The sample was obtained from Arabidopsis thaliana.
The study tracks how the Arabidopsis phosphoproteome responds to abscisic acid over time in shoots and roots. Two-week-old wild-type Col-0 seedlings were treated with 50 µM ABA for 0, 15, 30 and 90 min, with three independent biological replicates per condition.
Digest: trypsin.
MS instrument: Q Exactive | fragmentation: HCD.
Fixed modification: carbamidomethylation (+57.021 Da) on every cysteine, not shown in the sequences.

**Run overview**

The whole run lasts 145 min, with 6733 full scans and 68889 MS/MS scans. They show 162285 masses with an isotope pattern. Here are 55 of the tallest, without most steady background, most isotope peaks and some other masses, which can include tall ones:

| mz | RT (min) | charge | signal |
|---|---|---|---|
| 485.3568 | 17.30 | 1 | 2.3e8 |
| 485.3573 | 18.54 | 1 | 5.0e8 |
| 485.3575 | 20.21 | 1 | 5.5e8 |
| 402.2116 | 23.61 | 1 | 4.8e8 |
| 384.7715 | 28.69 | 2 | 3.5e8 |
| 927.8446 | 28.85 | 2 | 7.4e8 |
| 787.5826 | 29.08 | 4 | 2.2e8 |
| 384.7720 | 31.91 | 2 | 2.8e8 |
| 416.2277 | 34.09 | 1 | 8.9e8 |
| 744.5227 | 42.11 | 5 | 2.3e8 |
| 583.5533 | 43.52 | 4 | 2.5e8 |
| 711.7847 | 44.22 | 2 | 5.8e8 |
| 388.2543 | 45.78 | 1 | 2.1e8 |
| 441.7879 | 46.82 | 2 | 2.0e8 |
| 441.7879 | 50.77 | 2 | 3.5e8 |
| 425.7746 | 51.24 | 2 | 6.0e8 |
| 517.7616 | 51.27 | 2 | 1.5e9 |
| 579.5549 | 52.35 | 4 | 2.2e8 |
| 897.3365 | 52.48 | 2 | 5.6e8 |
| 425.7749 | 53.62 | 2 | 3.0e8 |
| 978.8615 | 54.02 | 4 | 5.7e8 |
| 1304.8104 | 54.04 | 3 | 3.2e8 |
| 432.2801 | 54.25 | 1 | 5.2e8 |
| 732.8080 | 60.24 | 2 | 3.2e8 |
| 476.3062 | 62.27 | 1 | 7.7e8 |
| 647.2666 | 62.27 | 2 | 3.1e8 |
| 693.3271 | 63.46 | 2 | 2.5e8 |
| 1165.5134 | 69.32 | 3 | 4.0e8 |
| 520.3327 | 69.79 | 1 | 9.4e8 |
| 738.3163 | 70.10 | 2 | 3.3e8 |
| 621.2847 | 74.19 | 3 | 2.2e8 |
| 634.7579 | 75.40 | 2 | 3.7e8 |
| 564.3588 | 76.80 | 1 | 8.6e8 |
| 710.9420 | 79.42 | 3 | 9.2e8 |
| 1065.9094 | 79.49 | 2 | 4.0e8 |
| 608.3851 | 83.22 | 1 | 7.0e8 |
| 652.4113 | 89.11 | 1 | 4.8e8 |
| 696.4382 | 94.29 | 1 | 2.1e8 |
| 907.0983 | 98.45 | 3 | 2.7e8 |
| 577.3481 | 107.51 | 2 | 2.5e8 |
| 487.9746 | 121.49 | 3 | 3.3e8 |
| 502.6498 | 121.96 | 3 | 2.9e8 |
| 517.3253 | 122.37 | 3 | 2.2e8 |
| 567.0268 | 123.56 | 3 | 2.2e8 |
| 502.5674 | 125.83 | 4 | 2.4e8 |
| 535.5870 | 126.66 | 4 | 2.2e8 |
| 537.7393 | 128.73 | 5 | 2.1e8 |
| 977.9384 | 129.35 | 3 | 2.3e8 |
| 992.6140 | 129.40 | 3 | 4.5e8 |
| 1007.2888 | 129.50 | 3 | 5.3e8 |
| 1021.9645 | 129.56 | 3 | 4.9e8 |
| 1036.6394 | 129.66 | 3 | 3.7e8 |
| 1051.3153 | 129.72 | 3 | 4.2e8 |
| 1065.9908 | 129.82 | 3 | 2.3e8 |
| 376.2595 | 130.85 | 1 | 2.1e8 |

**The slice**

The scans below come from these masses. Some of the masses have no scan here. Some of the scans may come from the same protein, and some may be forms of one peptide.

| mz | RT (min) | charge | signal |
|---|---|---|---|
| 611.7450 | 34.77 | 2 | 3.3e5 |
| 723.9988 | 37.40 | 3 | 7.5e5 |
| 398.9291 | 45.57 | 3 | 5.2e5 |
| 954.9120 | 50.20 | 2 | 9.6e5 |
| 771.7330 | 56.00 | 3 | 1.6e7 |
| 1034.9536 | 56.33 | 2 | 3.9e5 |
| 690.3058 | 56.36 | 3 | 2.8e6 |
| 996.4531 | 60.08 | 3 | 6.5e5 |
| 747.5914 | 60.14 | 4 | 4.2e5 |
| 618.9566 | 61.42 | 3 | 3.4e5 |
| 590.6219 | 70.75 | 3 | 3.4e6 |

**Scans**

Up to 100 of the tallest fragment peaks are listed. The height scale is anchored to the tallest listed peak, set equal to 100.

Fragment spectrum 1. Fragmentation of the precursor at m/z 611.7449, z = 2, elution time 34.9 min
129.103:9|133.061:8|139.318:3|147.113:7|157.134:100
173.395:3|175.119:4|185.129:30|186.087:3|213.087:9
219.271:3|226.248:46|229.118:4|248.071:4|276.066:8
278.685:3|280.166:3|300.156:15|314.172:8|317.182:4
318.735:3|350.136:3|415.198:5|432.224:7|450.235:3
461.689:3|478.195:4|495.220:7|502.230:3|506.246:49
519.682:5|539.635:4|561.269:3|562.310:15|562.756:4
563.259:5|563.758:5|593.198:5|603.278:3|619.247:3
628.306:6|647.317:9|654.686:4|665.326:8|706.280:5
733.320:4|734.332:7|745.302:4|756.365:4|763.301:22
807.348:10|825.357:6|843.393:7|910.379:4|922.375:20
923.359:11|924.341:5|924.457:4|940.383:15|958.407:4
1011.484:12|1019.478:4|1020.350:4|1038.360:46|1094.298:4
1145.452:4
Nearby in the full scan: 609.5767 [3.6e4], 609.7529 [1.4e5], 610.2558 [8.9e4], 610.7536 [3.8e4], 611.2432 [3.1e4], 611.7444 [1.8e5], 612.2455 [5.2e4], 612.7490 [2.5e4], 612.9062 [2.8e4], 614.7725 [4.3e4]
Assigned peaks:
147.113,y1 +K
619.247,y5
706.280,y6 +S
763.301,y7 +G
1038.360,y9 +DC
519.682,y9^2
185.129,b2 +AI
300.156,b3 +D
129.103,y1-H2O
450.235,y4-H3PO4
665.326,y7-H3PO4
825.357,y8-H3PO4
940.383,y9-H3PO4
1020.350,y9-H2O
157.134,a2
562.756,precursor-H3PO4^2
229.118,int. ID
248.071,int. DC-CO
276.066,int. DC
563.259,precursor-H3PO4^2 isotope
563.758,precursor-H3PO4^2 2nd isotope
Candidate: AIDCGSAS[+79.9663]SFK
Probability correct: 50%
Other possibilities: AIDCGSASS[+79.9663]FK [45%]

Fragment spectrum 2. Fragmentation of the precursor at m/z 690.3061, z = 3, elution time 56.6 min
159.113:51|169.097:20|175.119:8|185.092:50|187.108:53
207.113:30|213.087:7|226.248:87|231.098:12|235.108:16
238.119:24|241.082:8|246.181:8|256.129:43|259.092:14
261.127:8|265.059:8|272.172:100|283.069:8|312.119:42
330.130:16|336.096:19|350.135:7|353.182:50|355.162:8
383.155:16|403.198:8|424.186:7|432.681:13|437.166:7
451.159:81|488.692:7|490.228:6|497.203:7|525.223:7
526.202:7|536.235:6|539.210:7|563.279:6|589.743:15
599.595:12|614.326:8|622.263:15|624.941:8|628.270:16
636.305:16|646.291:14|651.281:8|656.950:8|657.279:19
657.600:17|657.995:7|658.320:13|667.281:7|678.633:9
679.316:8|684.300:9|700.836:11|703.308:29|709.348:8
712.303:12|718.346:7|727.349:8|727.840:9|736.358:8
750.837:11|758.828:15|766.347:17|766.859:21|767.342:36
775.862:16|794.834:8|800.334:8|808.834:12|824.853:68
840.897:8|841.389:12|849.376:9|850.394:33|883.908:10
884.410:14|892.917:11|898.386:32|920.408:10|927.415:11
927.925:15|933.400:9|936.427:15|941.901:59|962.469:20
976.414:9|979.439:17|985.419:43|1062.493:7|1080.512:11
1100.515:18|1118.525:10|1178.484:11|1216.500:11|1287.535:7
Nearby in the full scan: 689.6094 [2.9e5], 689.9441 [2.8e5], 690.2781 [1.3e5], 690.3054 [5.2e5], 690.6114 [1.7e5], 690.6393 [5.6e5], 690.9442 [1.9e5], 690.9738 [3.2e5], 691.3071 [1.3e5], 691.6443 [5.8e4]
Assigned peaks:
175.119,y1 +R
272.172,y2 +P
526.202,y4 +SS[+79.9663]
712.303,y6 +SV
525.223,y9^2 +EAH
1178.484,y10 +E
589.743,y10^2
646.291,y11^2 +I
703.308,y12^2 +N
767.342,y13^2 +Q
824.853,y14^2 +D
898.386,y15^2 +F
941.901,y16^2 +S
628.270,y16^3
985.419,y17^2 +S
657.279,y17^3
187.108,b2 +VS
536.235,b5 +SFD
614.326,y6-H3PO4
1080.512,y10-H3PO4
718.346,y13-H3PO4^2
758.828,y13-NH3^2
775.862,y14-H3PO4^2
892.917,y16-H3PO4^2
936.427,y17-H3PO4^2
976.414,y17-H2O^2
169.097,b2-H2O
256.129,b3-H2O
403.198,b4-H2O
159.113,a2
684.300,precursor-H2O^3
207.113,int. SF-CO
231.098,int. EE-CO
235.108,int. SF
241.082,int. EE-H2O
259.092,int. EE
265.059,int. S[+79.9663]P
312.119,int. EEA-H2O
330.130,int. EEA
350.135,int. SFD
437.166,int. SSFD
451.159,int. VSS[+79.9663]P
Candidate: VSSFDQNIEEAHSVSS[+79.9663]PR
Probability correct: 75%
Other possibilities: VSSFDQNIEEAHSVS[+79.9663]SPR [20%]

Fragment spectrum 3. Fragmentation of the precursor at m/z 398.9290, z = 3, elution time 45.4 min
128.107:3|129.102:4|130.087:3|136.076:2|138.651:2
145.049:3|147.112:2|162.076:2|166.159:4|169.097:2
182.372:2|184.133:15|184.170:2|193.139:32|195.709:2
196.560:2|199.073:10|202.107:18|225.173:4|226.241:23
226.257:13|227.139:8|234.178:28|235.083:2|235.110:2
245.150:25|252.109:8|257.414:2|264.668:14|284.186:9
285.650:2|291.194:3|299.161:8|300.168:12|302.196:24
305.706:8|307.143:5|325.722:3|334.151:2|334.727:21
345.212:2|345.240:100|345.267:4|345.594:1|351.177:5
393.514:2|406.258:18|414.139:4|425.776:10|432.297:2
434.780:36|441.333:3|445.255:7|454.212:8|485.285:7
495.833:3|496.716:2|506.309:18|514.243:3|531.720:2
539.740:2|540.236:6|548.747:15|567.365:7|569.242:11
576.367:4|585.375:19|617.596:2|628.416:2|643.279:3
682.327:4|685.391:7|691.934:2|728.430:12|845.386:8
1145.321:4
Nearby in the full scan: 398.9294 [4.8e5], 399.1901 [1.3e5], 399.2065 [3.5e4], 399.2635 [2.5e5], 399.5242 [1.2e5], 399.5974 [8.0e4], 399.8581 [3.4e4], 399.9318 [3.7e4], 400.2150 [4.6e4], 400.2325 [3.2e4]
Assigned peaks: no assignments
Candidate: none found

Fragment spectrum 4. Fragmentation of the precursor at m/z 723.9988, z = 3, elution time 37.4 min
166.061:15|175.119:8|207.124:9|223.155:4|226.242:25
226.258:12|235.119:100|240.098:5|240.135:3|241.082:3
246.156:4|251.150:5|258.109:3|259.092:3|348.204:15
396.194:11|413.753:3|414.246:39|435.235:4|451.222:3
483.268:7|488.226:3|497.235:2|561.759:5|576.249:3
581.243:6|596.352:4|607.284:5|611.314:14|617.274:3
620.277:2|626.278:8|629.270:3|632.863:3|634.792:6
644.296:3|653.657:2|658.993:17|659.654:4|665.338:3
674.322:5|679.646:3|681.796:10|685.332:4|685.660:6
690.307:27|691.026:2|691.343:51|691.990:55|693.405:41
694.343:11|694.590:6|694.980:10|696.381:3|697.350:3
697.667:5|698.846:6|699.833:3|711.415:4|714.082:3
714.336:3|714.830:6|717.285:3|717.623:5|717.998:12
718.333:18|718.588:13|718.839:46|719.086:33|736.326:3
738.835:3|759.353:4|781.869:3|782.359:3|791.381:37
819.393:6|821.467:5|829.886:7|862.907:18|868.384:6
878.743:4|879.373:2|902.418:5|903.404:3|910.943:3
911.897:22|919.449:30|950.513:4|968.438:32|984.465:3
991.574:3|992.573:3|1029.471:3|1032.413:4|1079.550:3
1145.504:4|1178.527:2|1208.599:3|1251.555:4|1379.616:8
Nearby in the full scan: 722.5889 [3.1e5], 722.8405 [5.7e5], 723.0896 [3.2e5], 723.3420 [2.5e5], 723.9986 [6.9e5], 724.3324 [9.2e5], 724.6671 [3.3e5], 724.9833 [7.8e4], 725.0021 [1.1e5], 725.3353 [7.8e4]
Assigned peaks:
175.119,y1 +R
246.156,y2 +A
414.246,y4 +PA
581.243,y5 +S[+79.9663]
791.381,y7 +PL
396.194,y7^2
919.449,y8 +Q
782.359,y13^2
868.384,y15^2 +GD
911.897,y16^2 +S
968.438,y17^2 +I
235.119,b2 +PH
348.204,b3 +I
435.235,b4 +S
607.284,b6 +GD
736.326,b7 +E
497.235,b9^2 +KE
561.759,b10^2 +E
1251.555,b11 +E
626.278,b11^2
1379.616,b12 +Q
690.307,b12^2
738.835,b13^2 +P
483.268,y5-H3PO4
596.352,y6-H3PO4
693.405,y7-H3PO4
821.467,y8-H3PO4
902.418,y8-NH3
451.222,y8-H2O^2
950.513,y9-H3PO4
1079.550,y10-H3PO4
1208.599,y11-H3PO4
819.393,y15-H3PO4^2
862.907,y16-H3PO4^2
488.226,b9-H2O^2
617.274,b11-H2O^2
681.796,b12-NH3^2
829.886,b15-H3PO4^2
207.124,a2
691.343,precursor-H3PO4^3
717.998,precursor-H2O^3
223.155,int. HI-CO
240.098,int. EQ-H2O
240.135,int. PAA
241.082,int. EE-H2O
251.150,int. HI
258.109,int. EQ
259.092,int. EE
718.333,precursor-H2O^3 isotope
Candidate: PHISGDEKEEEQPLS[+79.9663]PAAR
Probability correct: 99%

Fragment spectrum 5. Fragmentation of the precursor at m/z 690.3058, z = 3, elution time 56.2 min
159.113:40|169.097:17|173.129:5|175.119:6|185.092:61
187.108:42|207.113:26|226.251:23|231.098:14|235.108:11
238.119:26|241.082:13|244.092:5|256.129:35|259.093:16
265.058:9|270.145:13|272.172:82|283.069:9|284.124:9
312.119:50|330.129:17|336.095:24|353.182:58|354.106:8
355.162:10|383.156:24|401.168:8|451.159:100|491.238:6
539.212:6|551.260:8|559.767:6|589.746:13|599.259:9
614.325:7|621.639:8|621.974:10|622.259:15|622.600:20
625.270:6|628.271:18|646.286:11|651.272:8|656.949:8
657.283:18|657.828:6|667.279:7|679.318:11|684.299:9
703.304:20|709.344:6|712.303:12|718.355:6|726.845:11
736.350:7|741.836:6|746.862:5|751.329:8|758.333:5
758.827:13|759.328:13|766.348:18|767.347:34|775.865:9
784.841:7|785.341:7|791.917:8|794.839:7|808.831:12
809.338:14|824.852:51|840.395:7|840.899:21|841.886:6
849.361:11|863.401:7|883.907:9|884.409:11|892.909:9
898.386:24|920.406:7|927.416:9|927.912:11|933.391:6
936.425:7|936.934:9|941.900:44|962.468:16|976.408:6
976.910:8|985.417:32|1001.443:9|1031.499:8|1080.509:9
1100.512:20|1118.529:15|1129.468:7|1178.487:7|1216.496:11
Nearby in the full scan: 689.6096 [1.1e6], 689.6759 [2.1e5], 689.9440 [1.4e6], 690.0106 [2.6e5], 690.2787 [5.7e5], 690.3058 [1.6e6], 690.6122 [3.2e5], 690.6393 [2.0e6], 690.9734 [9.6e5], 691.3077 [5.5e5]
Assigned peaks:
175.119,y1 +R
272.172,y2 +P
625.270,y5 +VSS[+79.9663]
712.303,y6 +S
849.361,y7 +H
920.406,y8 +A
1178.487,y10 +EE
589.746,y10^2
646.286,y11^2 +I
703.304,y12^2 +N
824.852,y14^2 +DQ
898.386,y15^2 +F
599.259,y15^3
941.900,y16^2 +S
628.271,y16^3
985.417,y17^2 +S
657.283,y17^3
187.108,b2 +VS
614.325,y6-H3PO4
1080.509,y10-H3PO4
718.355,y13-H3PO4^2
758.333,y13-H2O^2
758.827,y13-NH3^2
775.865,y14-H3PO4^2
892.909,y16-H3PO4^2
933.391,y16-NH3^2
936.425,y17-H3PO4^2
976.408,y17-H2O^2
976.910,y17-NH3^2
169.097,b2-H2O
256.129,b3-H2O
159.113,a2
684.299,precursor-H2O^3
312.119,int. EEA-H2O
330.129,int. EEA
336.095,int. VSS[+79.9663]-H2O
354.106,int. VSS[+79.9663]
451.159,int. VSS[+79.9663]P
759.328,y13-NH3^2 isotope
936.934,y17-H3PO4^2 isotope
Candidate: VSSFDQNIEEAHSVSS[+79.9663]PR
Probability correct: 85%
Other possibilities: VSSFDQNIEEAHSVS[+79.9663]SPR [10%]

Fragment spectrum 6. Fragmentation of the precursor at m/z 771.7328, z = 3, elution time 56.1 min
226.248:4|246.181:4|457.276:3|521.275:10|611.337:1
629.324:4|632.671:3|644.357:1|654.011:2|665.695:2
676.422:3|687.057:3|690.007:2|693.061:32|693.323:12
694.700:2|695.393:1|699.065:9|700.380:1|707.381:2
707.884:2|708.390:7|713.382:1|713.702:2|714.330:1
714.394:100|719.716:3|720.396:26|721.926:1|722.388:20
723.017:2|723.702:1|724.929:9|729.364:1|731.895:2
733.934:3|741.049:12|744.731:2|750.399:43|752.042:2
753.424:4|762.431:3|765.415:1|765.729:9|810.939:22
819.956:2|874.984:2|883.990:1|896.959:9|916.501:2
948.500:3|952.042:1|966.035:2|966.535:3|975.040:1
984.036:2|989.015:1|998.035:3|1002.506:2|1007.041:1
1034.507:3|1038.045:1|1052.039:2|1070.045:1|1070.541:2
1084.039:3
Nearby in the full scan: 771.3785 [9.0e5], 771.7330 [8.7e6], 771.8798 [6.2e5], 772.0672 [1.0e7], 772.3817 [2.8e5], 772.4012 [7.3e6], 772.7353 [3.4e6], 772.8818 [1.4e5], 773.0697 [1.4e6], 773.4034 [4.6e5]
Assigned peaks: no assignments
Candidate: unidentified

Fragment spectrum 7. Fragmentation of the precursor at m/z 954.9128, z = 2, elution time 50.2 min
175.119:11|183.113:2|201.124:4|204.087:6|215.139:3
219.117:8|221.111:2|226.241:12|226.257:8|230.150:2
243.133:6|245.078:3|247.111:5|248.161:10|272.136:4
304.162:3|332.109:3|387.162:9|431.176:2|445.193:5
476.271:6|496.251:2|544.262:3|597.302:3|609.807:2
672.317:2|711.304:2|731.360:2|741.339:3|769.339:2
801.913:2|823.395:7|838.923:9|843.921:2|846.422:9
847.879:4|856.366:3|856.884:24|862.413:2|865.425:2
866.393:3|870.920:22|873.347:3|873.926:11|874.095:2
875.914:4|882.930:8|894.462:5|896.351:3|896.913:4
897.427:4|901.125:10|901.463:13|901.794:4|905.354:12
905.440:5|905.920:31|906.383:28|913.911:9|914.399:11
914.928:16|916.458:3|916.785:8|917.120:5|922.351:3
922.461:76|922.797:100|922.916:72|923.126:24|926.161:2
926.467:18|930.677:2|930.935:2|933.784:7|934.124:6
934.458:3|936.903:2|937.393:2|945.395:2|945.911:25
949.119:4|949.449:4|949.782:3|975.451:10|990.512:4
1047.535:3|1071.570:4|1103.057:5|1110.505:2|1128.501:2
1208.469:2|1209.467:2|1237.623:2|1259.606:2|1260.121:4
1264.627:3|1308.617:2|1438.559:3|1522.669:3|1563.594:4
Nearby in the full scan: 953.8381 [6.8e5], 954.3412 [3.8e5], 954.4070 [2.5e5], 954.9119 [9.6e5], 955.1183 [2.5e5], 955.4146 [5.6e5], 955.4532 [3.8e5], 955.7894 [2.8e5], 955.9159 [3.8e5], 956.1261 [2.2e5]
Assigned peaks:
175.119,y1 +R
496.251,y4 +GTY
597.302,y5 +T
823.395,y7 +PE
1208.469,y10 +GM[+15.9949]T[+79.9663]
1438.559,y12 +TE
243.133,b2 +IE
215.139,a2
1209.467,y10 isotope
Candidate: IEVQTEGM[+15.9949]T[+79.9663]PETGTYR at M+1
Probability correct: 40%
Other possibilities: IEVQT[+79.9663]EGM[+15.9949]TPETGTYR at M+1 [10%]

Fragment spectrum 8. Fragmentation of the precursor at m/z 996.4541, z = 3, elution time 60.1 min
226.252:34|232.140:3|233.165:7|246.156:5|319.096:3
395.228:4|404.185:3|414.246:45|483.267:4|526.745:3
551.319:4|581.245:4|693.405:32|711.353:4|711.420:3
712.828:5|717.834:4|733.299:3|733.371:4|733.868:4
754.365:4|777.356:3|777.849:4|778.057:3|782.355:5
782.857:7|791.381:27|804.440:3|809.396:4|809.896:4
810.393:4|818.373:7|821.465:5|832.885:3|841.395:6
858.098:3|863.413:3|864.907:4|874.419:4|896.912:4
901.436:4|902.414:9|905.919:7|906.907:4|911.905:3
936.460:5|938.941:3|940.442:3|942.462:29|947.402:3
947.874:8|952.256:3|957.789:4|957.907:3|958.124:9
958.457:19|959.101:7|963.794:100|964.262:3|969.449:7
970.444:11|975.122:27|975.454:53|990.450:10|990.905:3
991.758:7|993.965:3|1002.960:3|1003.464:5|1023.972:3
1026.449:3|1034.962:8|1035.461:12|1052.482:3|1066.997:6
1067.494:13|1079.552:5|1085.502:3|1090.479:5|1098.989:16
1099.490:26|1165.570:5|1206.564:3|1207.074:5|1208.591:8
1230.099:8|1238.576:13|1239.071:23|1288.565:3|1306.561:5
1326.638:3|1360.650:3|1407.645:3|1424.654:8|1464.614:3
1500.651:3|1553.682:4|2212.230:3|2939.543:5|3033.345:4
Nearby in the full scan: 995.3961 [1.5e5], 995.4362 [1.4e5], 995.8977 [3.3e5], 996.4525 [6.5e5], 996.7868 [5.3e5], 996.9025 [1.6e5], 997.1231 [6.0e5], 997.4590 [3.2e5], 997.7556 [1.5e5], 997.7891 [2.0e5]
Relative to scan 4, this peptide measures about 817.37 Da heavier. The peaks in common include that scan's y2, y4, y5, y7, y13^2 and y16^2. Shifted by that mass, divided by the ion's charge: that scan's b2 to 1052.482 (b8 here), b3 to 1165.570 (b9 here), b6 to 1424.654 (b12 here), b7 to 1553.682 (b13 here), b9^2 to 905.919 (b15^2 here).
Assigned peaks:
246.156,y2 +AR
414.246,y4 +PA
581.245,y5 +S[+79.9663]
791.381,y7 +PL
1306.561,y11
717.834,y12^2 +K
782.355,y13^2 +E
911.905,y16^2 +SGD
1085.502,y19^2 +PHI
319.096,b2 +[+42.0106]-M[+15.9949]E
818.373,b6
1052.482,b8 +PH
526.745,b8^2
1165.570,b9 +I
1424.654,b12 +SGD
712.828,b12^2
1553.682,b13 +E
777.356,b13^2
841.395,b14^2 +K
905.919,b15^2 +E
970.444,b16^2 +E
1034.962,b17^2 +E
1098.989,b18^2 +Q
483.267,y5-H3PO4
693.405,y7-H3PO4
821.465,y8-H3PO4
901.436,y8-H2O
902.414,y8-NH3
1079.552,y10-H3PO4
1208.591,y11-H3PO4
1288.565,y11-H2O
733.371,y13-H3PO4^2
1035.461,b8-NH3
1360.650,b12-CH4SO
832.885,b14-NH3^2
896.912,b15-H2O^2
1026.449,b17-NH3^2
1090.479,b18-NH3^2
1238.576,b21-H3PO4^2
404.185,a3
963.794,precursor-H3PO4^3
975.122,precursor-CH4SO^3
990.450,precursor-H2O^3
733.868,y13-H3PO4^2 isotope
782.857,y13^2 isotope
975.454,precursor-CH4SO^3 isotope
1099.490,b18^2 isotope
1239.071,b21-H3PO4^2 isotope
Candidate: [+42.0106]-M[+15.9949]EIETRPHISGDEKEEEQPLS[+79.9663]PAAR
Probability correct: 99%

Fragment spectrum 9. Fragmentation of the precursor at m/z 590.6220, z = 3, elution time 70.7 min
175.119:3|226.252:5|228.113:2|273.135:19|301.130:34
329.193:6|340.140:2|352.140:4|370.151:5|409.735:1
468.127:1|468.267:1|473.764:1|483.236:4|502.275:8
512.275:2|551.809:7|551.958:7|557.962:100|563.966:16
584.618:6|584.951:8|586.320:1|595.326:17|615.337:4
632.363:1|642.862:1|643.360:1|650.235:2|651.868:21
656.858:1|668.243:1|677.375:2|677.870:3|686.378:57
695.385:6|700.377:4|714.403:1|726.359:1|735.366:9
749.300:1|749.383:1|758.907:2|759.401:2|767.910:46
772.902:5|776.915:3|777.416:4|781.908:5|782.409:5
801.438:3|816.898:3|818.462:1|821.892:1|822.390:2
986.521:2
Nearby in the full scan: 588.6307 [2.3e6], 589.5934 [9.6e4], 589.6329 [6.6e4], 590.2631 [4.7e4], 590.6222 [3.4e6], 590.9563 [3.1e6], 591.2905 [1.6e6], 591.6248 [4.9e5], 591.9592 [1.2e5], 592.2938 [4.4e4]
Assigned peaks:
175.119,y1 +R
329.193,y3 +PG
632.363,y5 +FR
818.462,y7 +SV
409.735,y7^2
473.764,y8^2 +Q
502.275,y9^2 +G
551.809,y10^2 +V
595.326,y11^2 +S
651.868,y12^2 +L
735.366,y13^2 +S[+79.9663]
816.898,y14^2 +Y
301.130,b2 +HY
468.127,b3 +S[+79.9663]
668.243,b5 +LS
468.267,y4-NH3
615.337,y5-NH3
714.403,y6-NH3
801.438,y7-NH3
986.521,y9-NH3
586.320,y11-H2O^2
642.862,y12-H2O^2
643.360,y12-NH3^2
686.378,y13-H3PO4^2
767.910,y14-H3PO4^2
370.151,b3-H3PO4
483.236,b4-H3PO4
650.235,b5-H2O
749.300,b6-H2O
726.359,b7-H3PO4
749.383,b14-H3PO4^2
273.135,a2
557.962,precursor-H3PO4^3
584.618,precursor-H2O^3
584.951,precursor-H2O^3 isotope
Candidate: HYS[+79.9663]LSVGQSVFRPGR
Probability correct: 99%

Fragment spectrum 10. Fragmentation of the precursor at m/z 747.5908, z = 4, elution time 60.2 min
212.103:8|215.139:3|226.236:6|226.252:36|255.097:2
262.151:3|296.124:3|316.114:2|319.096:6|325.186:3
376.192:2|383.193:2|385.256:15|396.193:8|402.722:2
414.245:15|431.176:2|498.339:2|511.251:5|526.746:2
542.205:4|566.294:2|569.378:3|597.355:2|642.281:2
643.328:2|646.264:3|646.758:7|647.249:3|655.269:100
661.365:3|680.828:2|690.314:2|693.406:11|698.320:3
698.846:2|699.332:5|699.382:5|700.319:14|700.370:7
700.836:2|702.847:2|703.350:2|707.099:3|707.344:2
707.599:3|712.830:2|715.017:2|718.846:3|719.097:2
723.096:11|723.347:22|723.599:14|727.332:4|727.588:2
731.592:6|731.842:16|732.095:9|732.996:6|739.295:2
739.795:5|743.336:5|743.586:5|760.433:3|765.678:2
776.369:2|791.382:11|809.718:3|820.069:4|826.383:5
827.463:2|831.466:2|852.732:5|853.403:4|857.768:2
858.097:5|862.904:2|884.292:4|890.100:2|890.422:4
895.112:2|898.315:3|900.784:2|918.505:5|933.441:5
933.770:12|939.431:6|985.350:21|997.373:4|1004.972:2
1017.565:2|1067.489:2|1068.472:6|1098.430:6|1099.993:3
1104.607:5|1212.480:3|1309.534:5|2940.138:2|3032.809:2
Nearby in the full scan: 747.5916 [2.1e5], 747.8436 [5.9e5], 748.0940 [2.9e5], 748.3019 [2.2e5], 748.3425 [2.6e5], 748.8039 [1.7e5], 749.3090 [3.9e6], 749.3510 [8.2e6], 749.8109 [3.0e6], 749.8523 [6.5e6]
The same neutral mass as scan 8, at another charge and at about the same time. Shared peaks include that scan's b2, b8^2, b12^2, y4 and y7.
Assigned peaks:
414.245,y4
791.382,y7 +PLS[+79.9663]
396.193,y7^2
809.718,y21^3
852.732,y22^3 +E
890.422,y23^3 +I
933.441,y24^3 +E
319.096,b2 +[+42.0106]-M[+15.9949]E
526.746,b8^2
712.830,b12^2
690.314,b17^3
732.996,b18^3 +Q
693.406,y7-H3PO4
862.904,y16-H3PO4^2
255.097,b2-CH4SO
723.096,precursor-H3PO4^4
731.592,precursor-CH4SO^4
743.336,precursor-NH3^4
723.347,precursor-H3PO4^4 isotope
723.599,precursor-H3PO4^4 2nd isotope
731.842,precursor-CH4SO^4 isotope
732.095,precursor-CH4SO^4 2nd isotope
743.586,precursor-NH3^4 isotope
933.770,y24^3 isotope
Candidate: [+42.0106]-M[+15.9949]EIETRPHISGDEKEEEQPLS[+79.9663]PAAR
Probability correct: 90%

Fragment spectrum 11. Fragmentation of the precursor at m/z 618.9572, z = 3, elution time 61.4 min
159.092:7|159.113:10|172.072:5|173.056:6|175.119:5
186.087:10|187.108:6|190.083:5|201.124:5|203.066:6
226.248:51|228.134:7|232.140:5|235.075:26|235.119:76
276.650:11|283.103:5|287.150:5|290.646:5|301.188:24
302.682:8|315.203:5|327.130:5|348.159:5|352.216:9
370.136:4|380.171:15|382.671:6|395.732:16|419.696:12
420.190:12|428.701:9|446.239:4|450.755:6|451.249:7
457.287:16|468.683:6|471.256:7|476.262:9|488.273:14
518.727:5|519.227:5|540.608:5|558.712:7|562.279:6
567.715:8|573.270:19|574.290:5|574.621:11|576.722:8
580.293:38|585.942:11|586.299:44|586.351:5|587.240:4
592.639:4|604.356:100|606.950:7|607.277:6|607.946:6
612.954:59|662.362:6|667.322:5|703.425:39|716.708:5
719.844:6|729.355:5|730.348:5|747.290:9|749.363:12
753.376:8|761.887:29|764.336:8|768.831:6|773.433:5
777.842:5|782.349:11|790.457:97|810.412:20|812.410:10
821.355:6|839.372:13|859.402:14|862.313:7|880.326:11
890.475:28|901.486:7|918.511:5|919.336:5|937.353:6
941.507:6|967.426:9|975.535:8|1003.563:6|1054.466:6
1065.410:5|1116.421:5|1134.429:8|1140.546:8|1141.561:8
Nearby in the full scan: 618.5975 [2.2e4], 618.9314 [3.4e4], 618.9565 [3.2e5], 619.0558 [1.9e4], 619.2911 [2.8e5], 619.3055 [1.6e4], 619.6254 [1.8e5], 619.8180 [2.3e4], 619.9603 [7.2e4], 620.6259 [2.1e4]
Assigned peaks:
301.188,y3 +PGK
457.287,y4 +R
604.356,y5 +F
302.682,y5^2
703.425,y6 +V
352.216,y6^2
790.457,y7 +S
395.732,y7^2
918.511,y8 +Q
975.535,y9 +G
488.273,y9^2
859.402,y15^2
573.270,y15^3
235.119,b2 +HP
880.326,b7
937.353,b8 +G
1065.410,b9 +Q
576.722,b10^2 +S
777.842,b13^2 +VFR
187.108,y2-NH3
773.433,y7-NH3
901.486,y8-NH3
450.755,y8-H2O^2
451.249,y8-NH3^2
761.887,y14-H3PO4^2
810.412,y15-H3PO4^2
380.171,b3-H2O
580.293,b5-H3PO4
290.646,b5-H3PO4^2
667.322,b6-H3PO4
747.290,b6-H2O
782.349,b7-H3PO4
862.313,b7-H2O
839.372,b8-H3PO4
919.336,b8-H2O
420.190,b8-H3PO4^2
967.426,b9-H3PO4
1054.466,b10-H3PO4
1134.429,b10-H2O
567.715,b10-H2O^2
768.831,b13-H2O^2
586.299,precursor-H3PO4^3
612.954,precursor-H2O^3
173.056,int. DG
186.087,int. GQ
201.124,int. LS
203.066,int. SD
Candidate: HPYS[+79.9663]LSDGQSVFRPGK
Probability correct: 80%
Other possibilities: HPYSLS[+79.9663]DGQSVFRPGK [15%]

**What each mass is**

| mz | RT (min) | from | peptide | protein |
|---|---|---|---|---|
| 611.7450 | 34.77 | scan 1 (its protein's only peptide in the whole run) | AIDCGSAS[+79.9663]SFK (site uncertain) | hypothetical protein (A0A7G2DU45) (rests on one peptide) |
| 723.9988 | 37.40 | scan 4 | PHISGDEKEEEQPLS[+79.9663]PAAR | WSD4 |
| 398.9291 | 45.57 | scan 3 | unlabelled | - |
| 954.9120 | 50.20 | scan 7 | IEVQTEGM[+15.9949]T[+79.9663]PETGTYR at M+1 (only a guess) | STY13, if the peptide is right |
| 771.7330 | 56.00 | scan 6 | unlabelled | - |
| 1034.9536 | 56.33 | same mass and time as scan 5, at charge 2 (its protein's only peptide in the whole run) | VSSFDQNIEEAHSVSS[+79.9663]PR (site uncertain) | Phosphatidylinositol N-acetylglucosaminyltransferase, GPI19/PIG-P subunit (B3H5S3) (rests on one peptide) |
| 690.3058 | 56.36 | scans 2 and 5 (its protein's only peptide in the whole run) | VSSFDQNIEEAHSVSS[+79.9663]PR (site uncertain) | Phosphatidylinositol N-acetylglucosaminyltransferase, GPI19/PIG-P subunit (B3H5S3) (rests on one peptide) |
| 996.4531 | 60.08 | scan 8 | [+42.0106]-M[+15.9949]EIETRPHISGDEKEEEQPLS[+79.9663]PAAR | WSD4 |
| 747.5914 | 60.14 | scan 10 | [+42.0106]-M[+15.9949]EIETRPHISGDEKEEEQPLS[+79.9663]PAAR | WSD4 |
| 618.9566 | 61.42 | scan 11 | HPYS[+79.9663]LSDGQSVFRPGK (site uncertain) | a variant or close relative of STY13 |
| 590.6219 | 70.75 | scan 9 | HYS[+79.9663]LSVGQSVFRPGR | STY13 |

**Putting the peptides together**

- Scans 4, 8 and 10: 2 peptides of Wax ester synthase/diacylglycerol acyltransferase 4 (WSD4, Q9M3B3). These scans cover residues 1-25 of its 522 residues.
- Scans 9 and 11: 2 peptides of Serine/threonine-protein kinase STY13 (STY13, Q9ZQ31) or of its close relatives. Scan 7 may belong here too.